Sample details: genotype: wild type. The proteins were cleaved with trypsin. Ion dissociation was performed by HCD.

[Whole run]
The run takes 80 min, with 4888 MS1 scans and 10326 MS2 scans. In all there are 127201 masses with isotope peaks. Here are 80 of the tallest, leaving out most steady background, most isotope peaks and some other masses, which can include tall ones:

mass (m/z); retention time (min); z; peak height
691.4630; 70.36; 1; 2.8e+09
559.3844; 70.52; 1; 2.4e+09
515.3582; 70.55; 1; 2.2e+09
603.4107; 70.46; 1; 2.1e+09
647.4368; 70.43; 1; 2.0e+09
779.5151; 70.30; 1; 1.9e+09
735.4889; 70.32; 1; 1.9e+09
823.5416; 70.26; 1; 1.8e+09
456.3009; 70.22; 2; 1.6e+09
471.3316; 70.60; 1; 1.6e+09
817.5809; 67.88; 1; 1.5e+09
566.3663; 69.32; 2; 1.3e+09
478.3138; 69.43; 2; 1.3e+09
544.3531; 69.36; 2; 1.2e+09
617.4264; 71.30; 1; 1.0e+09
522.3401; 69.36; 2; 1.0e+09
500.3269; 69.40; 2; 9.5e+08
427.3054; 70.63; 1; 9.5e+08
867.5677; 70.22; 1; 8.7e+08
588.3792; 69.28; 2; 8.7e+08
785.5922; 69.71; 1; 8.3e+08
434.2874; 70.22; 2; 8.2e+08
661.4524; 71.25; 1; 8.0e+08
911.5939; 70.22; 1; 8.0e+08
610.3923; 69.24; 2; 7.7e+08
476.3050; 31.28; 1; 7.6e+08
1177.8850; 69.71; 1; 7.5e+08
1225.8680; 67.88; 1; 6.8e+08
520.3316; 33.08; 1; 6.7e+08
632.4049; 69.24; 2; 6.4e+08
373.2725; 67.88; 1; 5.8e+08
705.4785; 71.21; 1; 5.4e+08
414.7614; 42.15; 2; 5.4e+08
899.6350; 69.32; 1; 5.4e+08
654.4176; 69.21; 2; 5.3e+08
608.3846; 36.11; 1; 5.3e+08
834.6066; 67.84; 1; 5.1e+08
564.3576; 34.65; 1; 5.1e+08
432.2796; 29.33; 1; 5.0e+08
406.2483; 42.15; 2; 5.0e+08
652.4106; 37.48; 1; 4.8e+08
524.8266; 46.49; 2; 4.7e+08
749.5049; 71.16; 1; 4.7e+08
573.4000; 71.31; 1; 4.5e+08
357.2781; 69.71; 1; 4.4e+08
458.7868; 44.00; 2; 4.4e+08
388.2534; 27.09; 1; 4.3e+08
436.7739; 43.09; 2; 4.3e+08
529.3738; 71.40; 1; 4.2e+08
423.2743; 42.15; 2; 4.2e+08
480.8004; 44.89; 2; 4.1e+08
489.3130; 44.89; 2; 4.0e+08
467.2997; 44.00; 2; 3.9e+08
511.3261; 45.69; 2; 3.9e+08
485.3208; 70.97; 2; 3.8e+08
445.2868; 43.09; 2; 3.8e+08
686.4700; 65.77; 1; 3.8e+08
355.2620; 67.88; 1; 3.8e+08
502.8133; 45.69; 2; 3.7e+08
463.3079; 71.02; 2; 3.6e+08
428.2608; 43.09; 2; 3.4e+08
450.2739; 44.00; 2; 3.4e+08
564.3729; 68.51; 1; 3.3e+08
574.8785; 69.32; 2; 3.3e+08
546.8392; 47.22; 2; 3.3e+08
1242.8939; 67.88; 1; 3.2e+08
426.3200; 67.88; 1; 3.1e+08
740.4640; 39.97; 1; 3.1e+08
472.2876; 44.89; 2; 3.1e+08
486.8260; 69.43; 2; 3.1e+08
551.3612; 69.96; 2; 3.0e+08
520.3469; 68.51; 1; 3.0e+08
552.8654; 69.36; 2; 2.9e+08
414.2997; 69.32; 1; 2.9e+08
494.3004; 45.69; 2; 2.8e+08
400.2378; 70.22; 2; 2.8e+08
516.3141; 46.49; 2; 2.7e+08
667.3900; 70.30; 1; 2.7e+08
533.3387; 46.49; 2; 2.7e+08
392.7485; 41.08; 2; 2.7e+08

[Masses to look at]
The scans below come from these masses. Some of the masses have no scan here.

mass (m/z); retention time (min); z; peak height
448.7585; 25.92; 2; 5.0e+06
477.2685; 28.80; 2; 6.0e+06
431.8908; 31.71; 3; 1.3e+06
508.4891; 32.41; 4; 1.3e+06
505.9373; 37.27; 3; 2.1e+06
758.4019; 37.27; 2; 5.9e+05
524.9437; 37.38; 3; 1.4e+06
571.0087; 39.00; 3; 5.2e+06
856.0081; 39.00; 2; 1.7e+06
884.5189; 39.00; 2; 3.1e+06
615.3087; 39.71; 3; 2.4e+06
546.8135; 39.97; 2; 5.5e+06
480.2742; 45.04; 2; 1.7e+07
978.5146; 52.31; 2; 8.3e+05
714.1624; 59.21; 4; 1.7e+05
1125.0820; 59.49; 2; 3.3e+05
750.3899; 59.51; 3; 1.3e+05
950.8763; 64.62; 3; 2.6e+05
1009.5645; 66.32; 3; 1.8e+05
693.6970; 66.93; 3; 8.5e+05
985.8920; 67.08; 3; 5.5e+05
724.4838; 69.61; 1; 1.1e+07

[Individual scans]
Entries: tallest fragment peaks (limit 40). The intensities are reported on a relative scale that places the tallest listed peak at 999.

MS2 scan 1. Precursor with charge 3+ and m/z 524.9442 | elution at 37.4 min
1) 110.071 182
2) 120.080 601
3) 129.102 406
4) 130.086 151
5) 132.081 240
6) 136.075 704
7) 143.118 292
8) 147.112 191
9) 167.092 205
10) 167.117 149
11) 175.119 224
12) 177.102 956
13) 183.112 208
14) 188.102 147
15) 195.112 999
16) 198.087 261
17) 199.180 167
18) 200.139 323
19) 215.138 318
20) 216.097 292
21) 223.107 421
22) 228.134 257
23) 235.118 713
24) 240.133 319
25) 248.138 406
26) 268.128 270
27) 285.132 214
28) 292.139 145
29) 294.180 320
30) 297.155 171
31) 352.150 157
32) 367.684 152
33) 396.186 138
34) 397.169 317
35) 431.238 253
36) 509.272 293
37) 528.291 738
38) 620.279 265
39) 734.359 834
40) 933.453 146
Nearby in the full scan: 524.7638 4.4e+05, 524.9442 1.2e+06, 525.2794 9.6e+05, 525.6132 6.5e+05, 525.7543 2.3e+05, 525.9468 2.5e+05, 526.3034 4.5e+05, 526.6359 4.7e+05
Leading candidate: QVE(+57.02)ILNQYPHFK [moderate] / (+57.02)-QVEILNQYPHFK [very weak]
Ion assignments (first sequence):
- 110.071: immonium H
- 120.080: immonium F
- 129.102: y1-H2O
- 130.086: y1-NH3
- 136.075: immonium Y
- 147.112: y1
- 200.139: a2
- 228.134: b2
- 294.180: y2
- 396.186: b3-H2O
- 397.169: b3-NH3
- 431.238: y3
- 509.272: b4-H2O
- 528.291: y4
- 933.453: y7

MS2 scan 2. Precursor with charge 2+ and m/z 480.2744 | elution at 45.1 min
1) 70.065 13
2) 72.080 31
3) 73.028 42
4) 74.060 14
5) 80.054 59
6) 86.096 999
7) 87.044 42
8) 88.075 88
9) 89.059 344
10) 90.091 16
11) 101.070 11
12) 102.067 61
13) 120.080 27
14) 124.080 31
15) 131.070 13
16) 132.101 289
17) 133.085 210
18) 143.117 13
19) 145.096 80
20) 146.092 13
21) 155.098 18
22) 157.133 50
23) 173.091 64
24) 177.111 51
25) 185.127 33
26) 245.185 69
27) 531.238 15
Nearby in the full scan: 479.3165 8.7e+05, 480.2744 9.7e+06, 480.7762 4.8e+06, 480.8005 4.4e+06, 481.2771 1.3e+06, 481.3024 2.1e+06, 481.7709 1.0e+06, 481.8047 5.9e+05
Leading candidate: TAVDSGIALL [weak]
Ion assignments:
- 72.080: immonium V
- 74.060: a1
- 86.096: immonium L/I
- 132.101: y1
- 145.096: a2
- 157.133: int. IA-CO
- 173.091: b2
- 185.127: int. IA
- 245.185: y2
- 531.238: b6

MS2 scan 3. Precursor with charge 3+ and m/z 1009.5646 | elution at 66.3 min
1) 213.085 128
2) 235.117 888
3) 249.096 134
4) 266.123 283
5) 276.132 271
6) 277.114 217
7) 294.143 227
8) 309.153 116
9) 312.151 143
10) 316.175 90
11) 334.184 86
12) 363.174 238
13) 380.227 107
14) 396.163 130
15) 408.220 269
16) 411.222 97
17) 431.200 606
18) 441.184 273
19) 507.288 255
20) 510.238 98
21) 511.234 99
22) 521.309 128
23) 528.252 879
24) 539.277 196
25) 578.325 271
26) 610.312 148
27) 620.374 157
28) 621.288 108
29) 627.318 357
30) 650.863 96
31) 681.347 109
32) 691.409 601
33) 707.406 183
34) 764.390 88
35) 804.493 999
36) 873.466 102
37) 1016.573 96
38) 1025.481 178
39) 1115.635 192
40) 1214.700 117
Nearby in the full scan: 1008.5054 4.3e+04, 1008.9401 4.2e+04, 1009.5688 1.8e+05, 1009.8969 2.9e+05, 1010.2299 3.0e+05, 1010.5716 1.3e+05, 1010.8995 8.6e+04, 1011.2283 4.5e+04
Leading candidate: LPPNVVAIPDVVQAATGADILVFVVPHQF [strong]
Ion assignments:
- 213.085: int. PD
- 235.117: int. PH
- 266.123: int. HQ
- 276.132: y2-H2O
- 277.114: y2-NH3
- 294.143: y2
- 309.153: int. PPN
- 312.151: int. PDV
- 334.184: int. VPH
- 363.174: int. PHQ
- 408.220: int. PPNV
- 411.222: int. PDVV
- 431.200: y3
- 507.288: int. PPNVV
- 511.234: y4-NH3
- 521.309: b5
- 528.252: y4
- 539.277: int. PDVVQ
- 578.325: int. PPNVVA
- 610.312: int. PDVVQA
- 620.374: b6
- 627.318: y5
- 691.409: b7
- 804.493: b8
- 873.466: y7
- 1016.573: b10
- 1115.635: b11
- 1214.700: b12

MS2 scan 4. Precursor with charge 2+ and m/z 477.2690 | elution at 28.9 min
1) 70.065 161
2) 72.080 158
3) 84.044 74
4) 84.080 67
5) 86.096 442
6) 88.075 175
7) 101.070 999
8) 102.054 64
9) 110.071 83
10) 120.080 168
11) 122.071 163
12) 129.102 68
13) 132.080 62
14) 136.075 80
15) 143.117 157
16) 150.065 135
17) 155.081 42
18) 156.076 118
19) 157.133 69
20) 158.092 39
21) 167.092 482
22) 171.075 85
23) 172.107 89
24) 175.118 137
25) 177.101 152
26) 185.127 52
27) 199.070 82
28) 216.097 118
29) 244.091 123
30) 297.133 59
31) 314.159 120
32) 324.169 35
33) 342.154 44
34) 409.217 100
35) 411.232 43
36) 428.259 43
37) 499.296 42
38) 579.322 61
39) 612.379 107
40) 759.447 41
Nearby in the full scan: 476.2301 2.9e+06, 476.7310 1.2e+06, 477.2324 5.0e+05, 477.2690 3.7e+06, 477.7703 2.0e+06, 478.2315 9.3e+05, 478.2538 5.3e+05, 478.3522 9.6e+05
Leading candidate: (+57.02)-HFLAPGVR [weak] / H(+57.02)FLAPGVR [very weak]
Ion assignments (first sequence):
- 70.065: immonium P
- 72.080: immonium V
- 86.096: immonium L/I
- 110.071: immonium H
- 120.080: immonium F
- 158.092: y1-NH3
- 167.092: a1
- 175.118: y1
- 314.159: a2
- 342.154: b2
- 411.232: y4-NH3
- 428.259: y4
- 499.296: y5
- 612.379: y6
- 759.447: y7

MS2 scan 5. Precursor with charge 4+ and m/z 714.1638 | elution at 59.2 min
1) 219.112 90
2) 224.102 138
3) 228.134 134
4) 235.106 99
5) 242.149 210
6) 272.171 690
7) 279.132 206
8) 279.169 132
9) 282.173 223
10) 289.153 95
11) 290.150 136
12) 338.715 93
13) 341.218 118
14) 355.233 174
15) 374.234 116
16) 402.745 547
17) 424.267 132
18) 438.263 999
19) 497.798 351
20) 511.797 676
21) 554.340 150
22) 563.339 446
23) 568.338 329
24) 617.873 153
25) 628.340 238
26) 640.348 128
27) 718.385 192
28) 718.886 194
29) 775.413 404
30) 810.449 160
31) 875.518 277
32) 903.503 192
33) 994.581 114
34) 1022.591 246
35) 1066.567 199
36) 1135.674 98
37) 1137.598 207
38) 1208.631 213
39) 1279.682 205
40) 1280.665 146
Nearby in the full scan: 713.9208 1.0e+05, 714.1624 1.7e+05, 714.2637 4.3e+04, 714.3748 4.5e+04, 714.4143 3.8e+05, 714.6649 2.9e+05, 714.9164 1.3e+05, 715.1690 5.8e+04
Leading candidate: (+57.02)-LRVHIAGAFIVALGVAAAYKFGVAEPR [weak] / LRVH(+57.02)IAGAFIVALGVAAAYKFGVAEPR [very weak]
Ion assignments (first sequence):
- 219.112: int. AF
- 228.134: int. GVA
- 235.106: int. AY
- 242.149: int. IAG
- 272.171: y2
- 282.173: b4^2
- 338.715: b5^2
- 341.218: int. VALG
- 374.234: b6^2
- 402.745: b7^2
- 438.263: b8^2
- 511.797: b9^2
- 563.339: b4
- 568.338: b10^2
- 617.873: b11^2
- 628.340: y6
- 640.348: y12^2
- 718.385: y14^2
- 718.886: y14^2 13C
- 775.413: y7
- 810.449: y16^2
- 875.518: b8
- 903.503: y8
- 1022.591: b9
- 1066.567: y9
- 1135.674: b10
- 1137.598: y10
- 1208.631: y11
- 1279.682: y12

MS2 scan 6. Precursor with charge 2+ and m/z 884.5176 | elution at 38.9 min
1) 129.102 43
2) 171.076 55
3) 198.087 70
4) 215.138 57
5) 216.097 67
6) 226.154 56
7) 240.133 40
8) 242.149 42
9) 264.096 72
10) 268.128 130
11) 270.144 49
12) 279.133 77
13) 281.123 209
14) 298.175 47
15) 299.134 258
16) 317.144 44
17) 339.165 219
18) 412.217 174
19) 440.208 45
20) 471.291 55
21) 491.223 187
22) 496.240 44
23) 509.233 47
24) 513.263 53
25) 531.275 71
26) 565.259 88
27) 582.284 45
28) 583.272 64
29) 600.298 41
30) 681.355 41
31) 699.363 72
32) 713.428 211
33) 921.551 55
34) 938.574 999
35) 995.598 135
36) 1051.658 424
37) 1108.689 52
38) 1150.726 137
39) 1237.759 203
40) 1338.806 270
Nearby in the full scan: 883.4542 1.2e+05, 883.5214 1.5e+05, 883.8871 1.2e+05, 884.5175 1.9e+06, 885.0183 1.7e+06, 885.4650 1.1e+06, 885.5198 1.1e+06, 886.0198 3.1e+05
Leading candidate: (+57.02)-GTTITSVLPKPALVASR [weak]
Ion assignments:
- 198.087: b2-H2O
- 215.138: int. TI
- 216.097: b2
- 226.154: int. PK
- 299.134: b3-H2O
- 317.144: b3
- 412.217: b4-H2O
- 513.263: b5-H2O
- 531.275: b5
- 600.298: b6-H2O
- 699.363: b7-H2O
- 713.428: y7
- 921.551: y9-NH3
- 938.574: y9
- 1051.658: y10
- 1150.726: y11
- 1237.759: y12
- 1338.806: y13

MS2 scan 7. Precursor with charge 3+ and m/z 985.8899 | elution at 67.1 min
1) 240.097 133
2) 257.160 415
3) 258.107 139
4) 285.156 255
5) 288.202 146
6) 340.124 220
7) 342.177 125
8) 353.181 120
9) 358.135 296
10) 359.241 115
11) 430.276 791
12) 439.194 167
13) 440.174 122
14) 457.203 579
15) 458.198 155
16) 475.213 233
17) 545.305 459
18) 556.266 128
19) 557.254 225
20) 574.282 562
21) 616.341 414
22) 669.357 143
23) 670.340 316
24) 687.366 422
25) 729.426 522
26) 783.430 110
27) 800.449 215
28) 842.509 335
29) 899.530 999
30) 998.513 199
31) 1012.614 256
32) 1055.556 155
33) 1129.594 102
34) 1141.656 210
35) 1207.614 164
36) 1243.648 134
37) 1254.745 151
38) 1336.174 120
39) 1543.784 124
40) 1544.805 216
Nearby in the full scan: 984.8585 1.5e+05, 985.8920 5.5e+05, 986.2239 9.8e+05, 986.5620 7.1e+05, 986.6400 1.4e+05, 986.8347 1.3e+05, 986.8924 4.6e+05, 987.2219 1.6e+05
Leading candidate: (+57.02)-SGSSVVLIVNNLGGLSFLELGIIADAAIR [weak]
Ion assignments:
- 258.107: int. ADA
- 285.156: int. NLG
- 288.202: y2
- 342.177: int. NNL
- 358.135: b4-H2O
- 359.241: y3
- 430.276: y4
- 457.203: b5-H2O
- 475.213: b5
- 545.305: y5
- 556.266: b6-H2O
- 574.282: b6
- 616.341: y6
- 669.357: b7-H2O
- 687.366: b7
- 729.426: y7
- 800.449: b8
- 842.509: y8
- 1012.614: y10
- 1141.656: y11
- 1254.745: y12

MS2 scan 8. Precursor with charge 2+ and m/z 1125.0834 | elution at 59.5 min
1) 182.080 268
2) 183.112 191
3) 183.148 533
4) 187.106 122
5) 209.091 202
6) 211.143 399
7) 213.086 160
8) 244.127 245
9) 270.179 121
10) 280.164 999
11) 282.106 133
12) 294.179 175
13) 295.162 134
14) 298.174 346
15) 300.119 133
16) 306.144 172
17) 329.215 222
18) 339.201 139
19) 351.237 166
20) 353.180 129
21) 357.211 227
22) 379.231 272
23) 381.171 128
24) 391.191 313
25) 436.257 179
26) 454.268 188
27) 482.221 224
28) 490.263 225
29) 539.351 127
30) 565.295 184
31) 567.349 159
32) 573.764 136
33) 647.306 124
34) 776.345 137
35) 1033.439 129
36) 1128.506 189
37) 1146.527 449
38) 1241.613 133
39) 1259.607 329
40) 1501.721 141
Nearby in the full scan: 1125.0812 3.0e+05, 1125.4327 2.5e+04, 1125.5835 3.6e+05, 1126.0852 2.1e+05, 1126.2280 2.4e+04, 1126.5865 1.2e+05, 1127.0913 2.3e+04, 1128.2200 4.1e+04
Leading candidate: LPDSVTFEEGALIEPLSVGIY [strong]
Ion assignments:
- 182.080: y1
- 183.148: a2
- 211.143: b2
- 244.127: int. SVG
- 270.179: int. VGI
- 282.106: int. PDS-H2O
- 295.162: y2
- 298.174: a3
- 300.119: int. PDS
- 357.211: int. LSVG
- 567.349: int. PLSVGI
- 1128.506: b11-H2O
- 1146.527: b11
- 1259.607: b12
- 1501.721: b14

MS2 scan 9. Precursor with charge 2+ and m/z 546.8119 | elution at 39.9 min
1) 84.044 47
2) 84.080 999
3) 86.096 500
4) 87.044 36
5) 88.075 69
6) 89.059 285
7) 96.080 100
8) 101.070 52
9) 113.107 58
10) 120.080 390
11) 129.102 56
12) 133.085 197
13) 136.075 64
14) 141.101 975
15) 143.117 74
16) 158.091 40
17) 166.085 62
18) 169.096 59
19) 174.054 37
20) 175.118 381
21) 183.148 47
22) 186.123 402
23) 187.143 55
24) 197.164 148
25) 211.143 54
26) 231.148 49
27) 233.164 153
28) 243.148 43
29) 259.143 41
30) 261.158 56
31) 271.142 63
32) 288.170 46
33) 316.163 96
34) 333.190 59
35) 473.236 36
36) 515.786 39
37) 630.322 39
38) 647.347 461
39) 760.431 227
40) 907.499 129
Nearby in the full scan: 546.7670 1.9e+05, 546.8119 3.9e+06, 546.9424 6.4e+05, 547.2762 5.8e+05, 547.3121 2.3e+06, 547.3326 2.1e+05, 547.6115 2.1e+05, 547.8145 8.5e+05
Leading candidate: (+57.02)-KFLPLFDR [moderate] / K(+57.02)FLPLFDR [very weak]
Ion assignments (first sequence):
- 84.080: immonium K-NH3
- 86.096: immonium L/I
- 120.080: immonium F
- 158.091: y1-NH3
- 175.118: y1
- 183.148: int. LP-CO
- 186.123: b1
- 211.143: int. LP
- 233.164: int. FL-CO
- 261.158: int. FL
- 316.163: b2-NH3
- 333.190: b2
- 473.236: int. PLFD
- 630.322: y5-NH3
- 647.347: y5
- 760.431: y6
- 907.499: y7

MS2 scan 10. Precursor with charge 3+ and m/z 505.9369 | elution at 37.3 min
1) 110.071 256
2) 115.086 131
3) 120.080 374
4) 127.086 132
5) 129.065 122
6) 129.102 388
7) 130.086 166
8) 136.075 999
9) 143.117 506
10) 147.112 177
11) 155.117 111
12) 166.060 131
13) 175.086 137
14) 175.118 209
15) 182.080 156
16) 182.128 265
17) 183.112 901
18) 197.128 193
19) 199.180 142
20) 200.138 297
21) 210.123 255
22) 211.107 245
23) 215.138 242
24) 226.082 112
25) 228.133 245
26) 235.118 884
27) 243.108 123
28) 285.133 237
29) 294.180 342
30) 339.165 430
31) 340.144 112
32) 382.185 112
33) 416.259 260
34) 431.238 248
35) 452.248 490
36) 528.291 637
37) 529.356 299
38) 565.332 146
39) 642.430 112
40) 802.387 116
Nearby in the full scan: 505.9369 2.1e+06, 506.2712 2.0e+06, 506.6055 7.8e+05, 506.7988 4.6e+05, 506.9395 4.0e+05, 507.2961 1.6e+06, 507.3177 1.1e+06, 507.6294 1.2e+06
Leading candidate: QVEILNQYPHFK [strong]
Ion assignments:
- 110.071: immonium H
- 120.080: immonium F
- 129.102: y1-H2O
- 130.086: y1-NH3
- 136.075: immonium Y
- 147.112: y1
- 200.138: a2
- 210.123: b2-H2O
- 211.107: b2-NH3
- 228.133: b2
- 235.118: int. PH
- 243.108: int. NQ
- 285.133: int. HF
- 294.180: y2
- 339.165: b3-H2O
- 382.185: int. PHF
- 431.238: y3
- 452.248: b4-H2O
- 528.291: y4
- 565.332: b5-H2O
- 802.387: y6-NH3

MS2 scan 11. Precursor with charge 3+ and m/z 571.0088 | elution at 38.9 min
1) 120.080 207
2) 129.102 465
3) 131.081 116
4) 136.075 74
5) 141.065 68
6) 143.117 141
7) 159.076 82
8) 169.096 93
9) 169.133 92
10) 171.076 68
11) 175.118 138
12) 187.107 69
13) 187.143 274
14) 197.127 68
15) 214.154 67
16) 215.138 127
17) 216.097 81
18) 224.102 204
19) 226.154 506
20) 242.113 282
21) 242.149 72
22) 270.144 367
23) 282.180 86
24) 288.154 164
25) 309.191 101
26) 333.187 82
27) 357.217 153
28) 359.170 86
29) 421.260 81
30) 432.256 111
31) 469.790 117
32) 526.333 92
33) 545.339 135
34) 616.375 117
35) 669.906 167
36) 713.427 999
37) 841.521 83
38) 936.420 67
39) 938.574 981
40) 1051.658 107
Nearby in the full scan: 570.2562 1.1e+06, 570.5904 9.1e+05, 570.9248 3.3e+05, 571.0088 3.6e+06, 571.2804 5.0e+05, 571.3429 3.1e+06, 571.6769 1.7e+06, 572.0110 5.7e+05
Leading candidate: GTTITSVLPKPALVASR [very strong]
Ion assignments:
- 131.081: a2
- 141.065: b2-H2O
- 159.076: b2
- 169.096: int. PA
- 175.118: y1
- 187.107: int. SV
- 187.143: int. TI-CO
- 197.127: int. TI-H2O
- 215.138: int. TI
- 226.154: int. PK
- 242.113: b3-H2O
- 270.144: int. TSV-H2O
- 282.180: int. PAL
- 288.154: int. TSV
- 333.187: y3
- 357.217: y7^2
- 421.260: y8^2
- 432.256: y4
- 469.790: y9^2
- 526.333: y10^2
- 545.339: y5
- 616.375: y6
- 669.906: y13^2
- 713.427: y7
- 841.521: y8
- 938.574: y9
- 1051.658: y10

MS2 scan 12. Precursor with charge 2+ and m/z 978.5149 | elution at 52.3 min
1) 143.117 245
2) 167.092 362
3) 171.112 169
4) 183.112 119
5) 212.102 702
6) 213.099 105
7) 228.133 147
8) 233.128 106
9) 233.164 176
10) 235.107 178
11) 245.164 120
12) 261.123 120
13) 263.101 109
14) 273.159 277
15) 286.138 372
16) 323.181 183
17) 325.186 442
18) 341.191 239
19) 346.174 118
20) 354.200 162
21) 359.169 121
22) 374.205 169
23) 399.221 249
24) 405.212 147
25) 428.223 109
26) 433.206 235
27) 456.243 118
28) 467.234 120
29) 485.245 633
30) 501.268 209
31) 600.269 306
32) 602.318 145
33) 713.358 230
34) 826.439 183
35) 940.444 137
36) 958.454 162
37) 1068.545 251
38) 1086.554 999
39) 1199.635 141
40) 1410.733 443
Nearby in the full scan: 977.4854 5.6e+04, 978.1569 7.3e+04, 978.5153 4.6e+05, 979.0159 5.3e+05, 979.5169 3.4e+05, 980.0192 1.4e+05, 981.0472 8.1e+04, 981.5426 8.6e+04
Leading candidate: LGLDFPNLPYLIDGSH(+57.02)K [moderate]
Ion assignments:
- 143.117: a2
- 171.112: b2
- 212.102: int. PN
- 228.133: int. NL
- 233.128: int. PY-CO
- 235.107: int. DF-CO
- 261.123: int. PY
- 263.101: int. DF
- 286.138: int. GLD
- 323.181: y2-H2O
- 325.186: int. PNL
- 341.191: y2
- 359.169: int. FPN
- 374.205: int. LPY
- 399.221: b4
- 428.223: y3
- 433.206: int. GLDF
- 467.234: y4-H2O
- 485.245: y4
- 600.269: y5
- 602.318: int. PYLID
- 713.358: y6
- 826.439: y7
- 1068.545: y9-H2O
- 1086.554: y9
- 1199.635: y10
- 1410.733: y12

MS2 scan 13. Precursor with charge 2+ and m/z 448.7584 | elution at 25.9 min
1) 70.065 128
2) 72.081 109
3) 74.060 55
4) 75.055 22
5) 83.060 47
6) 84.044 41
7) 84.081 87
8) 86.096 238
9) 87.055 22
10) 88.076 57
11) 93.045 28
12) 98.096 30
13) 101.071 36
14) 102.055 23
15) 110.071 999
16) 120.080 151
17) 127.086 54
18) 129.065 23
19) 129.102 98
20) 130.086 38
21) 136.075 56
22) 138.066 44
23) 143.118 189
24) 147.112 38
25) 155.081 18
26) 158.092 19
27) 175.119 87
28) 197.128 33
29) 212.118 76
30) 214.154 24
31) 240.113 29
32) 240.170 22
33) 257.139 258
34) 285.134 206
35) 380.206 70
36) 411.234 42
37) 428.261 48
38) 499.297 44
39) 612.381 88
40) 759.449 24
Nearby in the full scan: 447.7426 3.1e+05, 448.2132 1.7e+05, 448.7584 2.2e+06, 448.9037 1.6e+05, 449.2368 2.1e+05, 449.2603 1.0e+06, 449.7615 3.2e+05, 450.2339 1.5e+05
Leading candidate: HFLAPGVR [very strong]
Ion assignments:
- 70.065: immonium P
- 72.081: immonium V
- 86.096: immonium L/I
- 110.071: immonium H
- 120.080: immonium F
- 127.086: int. PG-CO
- 155.081: int. PG
- 158.092: y1-NH3
- 175.119: y1
- 257.139: a2
- 285.134: b2
- 380.206: b3-H2O
- 411.234: y4-NH3
- 428.261: y4
- 499.297: y5
- 612.381: y6
- 759.449: y7

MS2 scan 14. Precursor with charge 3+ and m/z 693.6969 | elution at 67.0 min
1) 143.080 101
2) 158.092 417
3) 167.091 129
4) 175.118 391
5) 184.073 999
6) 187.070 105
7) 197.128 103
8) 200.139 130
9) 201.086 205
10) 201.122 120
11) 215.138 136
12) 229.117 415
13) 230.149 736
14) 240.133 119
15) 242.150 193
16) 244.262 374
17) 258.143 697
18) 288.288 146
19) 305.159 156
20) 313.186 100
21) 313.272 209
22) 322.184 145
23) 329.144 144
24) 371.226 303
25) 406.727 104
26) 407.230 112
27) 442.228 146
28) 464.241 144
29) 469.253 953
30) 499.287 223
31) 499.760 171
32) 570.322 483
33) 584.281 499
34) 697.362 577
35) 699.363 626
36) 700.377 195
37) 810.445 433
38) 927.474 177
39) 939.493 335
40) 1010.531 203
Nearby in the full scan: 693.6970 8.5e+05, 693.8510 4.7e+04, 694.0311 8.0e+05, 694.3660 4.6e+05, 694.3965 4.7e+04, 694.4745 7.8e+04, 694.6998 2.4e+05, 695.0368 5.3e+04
Leading candidate: (+57.02)-TVIQAEIDAAAELIDFFR [moderate]
Ion assignments:
- 143.080: int. AA
- 158.092: y1-NH3
- 175.118: y1
- 187.070: int. DA
- 201.086: int. AE
- 201.122: int. ID-CO
- 229.117: int. ID
- 230.149: a2
- 240.133: b2-H2O
- 242.150: int. IQ
- 258.143: b2
- 305.159: y2-NH3
- 313.186: int. IQA
- 322.184: y2
- 329.144: int. QAE
- 371.226: b3
- 442.228: int. IQAE
- 469.253: y3
- 499.287: b4
- 570.322: b5
- 584.281: y4
- 697.362: y5
- 699.363: b6
- 810.445: y6
- 927.474: b8
- 939.493: y7
- 1010.531: y8

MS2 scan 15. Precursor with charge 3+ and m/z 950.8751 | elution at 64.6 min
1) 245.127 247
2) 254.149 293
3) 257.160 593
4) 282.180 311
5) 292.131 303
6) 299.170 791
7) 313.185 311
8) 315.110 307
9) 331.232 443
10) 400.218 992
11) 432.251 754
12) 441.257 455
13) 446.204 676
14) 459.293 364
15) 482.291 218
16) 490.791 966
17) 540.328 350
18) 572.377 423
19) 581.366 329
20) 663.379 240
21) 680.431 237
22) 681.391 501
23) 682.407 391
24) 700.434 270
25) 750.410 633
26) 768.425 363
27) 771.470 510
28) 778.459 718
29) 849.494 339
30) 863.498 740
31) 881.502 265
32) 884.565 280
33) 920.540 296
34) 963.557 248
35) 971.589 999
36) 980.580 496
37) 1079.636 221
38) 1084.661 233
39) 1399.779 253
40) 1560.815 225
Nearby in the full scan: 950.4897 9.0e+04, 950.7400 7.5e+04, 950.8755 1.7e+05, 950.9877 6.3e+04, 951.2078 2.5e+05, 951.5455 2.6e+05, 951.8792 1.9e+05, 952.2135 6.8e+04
Leading candidate: (+57.02)-LQTPLASLVVIVC(+57.02)GGSNISLAQLQALK [weak]
Ion assignments:
- 282.180: int. PLA
- 299.170: b2
- 313.185: int. LAQ
- 331.232: y3
- 400.218: b3
- 459.293: y4
- 572.377: y5
- 581.366: int. PLASLV
- 663.379: b6-H2O
- 681.391: b6
- 700.434: y6
- 750.410: b7-H2O
- 768.425: b7
- 771.470: y7
- 863.498: b8-H2O
- 881.502: b8
- 884.565: y8
- 963.557: b9-NH3
- 971.589: y9
- 980.580: b9
- 1079.636: b10
- 1084.661: y10
- 1399.779: y14

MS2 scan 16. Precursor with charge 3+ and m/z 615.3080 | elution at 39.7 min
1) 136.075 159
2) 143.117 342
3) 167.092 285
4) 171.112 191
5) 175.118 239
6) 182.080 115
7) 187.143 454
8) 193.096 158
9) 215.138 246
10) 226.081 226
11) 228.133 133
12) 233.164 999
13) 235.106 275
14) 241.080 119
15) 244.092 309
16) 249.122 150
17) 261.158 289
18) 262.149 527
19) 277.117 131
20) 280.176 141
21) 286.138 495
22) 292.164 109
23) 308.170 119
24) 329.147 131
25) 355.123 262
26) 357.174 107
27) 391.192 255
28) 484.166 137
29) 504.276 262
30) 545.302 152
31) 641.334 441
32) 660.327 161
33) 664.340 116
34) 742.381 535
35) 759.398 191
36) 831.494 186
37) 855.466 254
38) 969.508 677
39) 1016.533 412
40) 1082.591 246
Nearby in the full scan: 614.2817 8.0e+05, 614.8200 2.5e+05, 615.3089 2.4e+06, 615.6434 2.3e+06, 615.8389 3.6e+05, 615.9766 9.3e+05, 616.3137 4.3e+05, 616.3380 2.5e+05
Leading candidate: LFEENEINLTHIESR [strong]
Ion assignments:
- 175.118: y1
- 187.143: int. LT-CO
- 215.138: int. LT
- 226.081: int. EN-H2O
- 228.133: int. IN
- 233.164: a2
- 244.092: int. EN
- 249.122: int. FE-CO
- 261.158: b2
- 262.149: y2
- 277.117: int. FE
- 357.174: int. NEI
- 391.192: y3
- 504.276: y4
- 641.334: y5
- 742.381: y6
- 855.466: y7
- 969.508: y8
- 1082.591: y9

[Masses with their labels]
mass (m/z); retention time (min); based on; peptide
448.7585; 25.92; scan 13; HFLAPGVR
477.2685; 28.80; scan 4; (+57.02)-HFLAPGVR (uncertain)
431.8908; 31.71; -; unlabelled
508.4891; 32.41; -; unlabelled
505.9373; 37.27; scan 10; QVEILNQYPHFK
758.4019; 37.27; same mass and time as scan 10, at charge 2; QVEILNQYPHFK
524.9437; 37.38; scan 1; QVE(+57.02)ILNQYPHFK (uncertain)
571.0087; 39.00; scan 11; GTTITSVLPKPALVASR
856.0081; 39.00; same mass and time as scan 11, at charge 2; GTTITSVLPKPALVASR
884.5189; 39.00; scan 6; (+57.02)-GTTITSVLPKPALVASR (uncertain)
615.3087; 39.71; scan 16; LFEENEINLTHIESR
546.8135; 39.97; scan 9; (+57.02)-KFLPLFDR (site uncertain)
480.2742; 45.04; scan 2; TAVDSGIALL (uncertain)
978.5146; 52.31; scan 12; LGLDFPNLPYLIDGSH(+57.02)K (uncertain)
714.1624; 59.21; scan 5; (+57.02)-LRVHIAGAFIVALGVAAAYKFGVAEPR (uncertain)
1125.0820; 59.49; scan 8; LPDSVTFEEGALIEPLSVGIY
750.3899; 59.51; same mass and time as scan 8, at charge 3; LPDSVTFEEGALIEPLSVGIY
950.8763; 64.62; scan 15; (+57.02)-LQTPLASLVVIVC(+57.02)GGSNISLAQLQALK (uncertain)
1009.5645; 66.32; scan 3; LPPNVVAIPDVVQAATGADILVFVVPHQF
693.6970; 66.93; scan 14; (+57.02)-TVIQAEIDAAAELIDFFR (uncertain)
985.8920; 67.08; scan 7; (+57.02)-SGSSVVLIVNNLGGLSFLELGIIADAAIR (uncertain)
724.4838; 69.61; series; probably an ethoxylated polymer, in a series 44.026 Da apart in neutral mass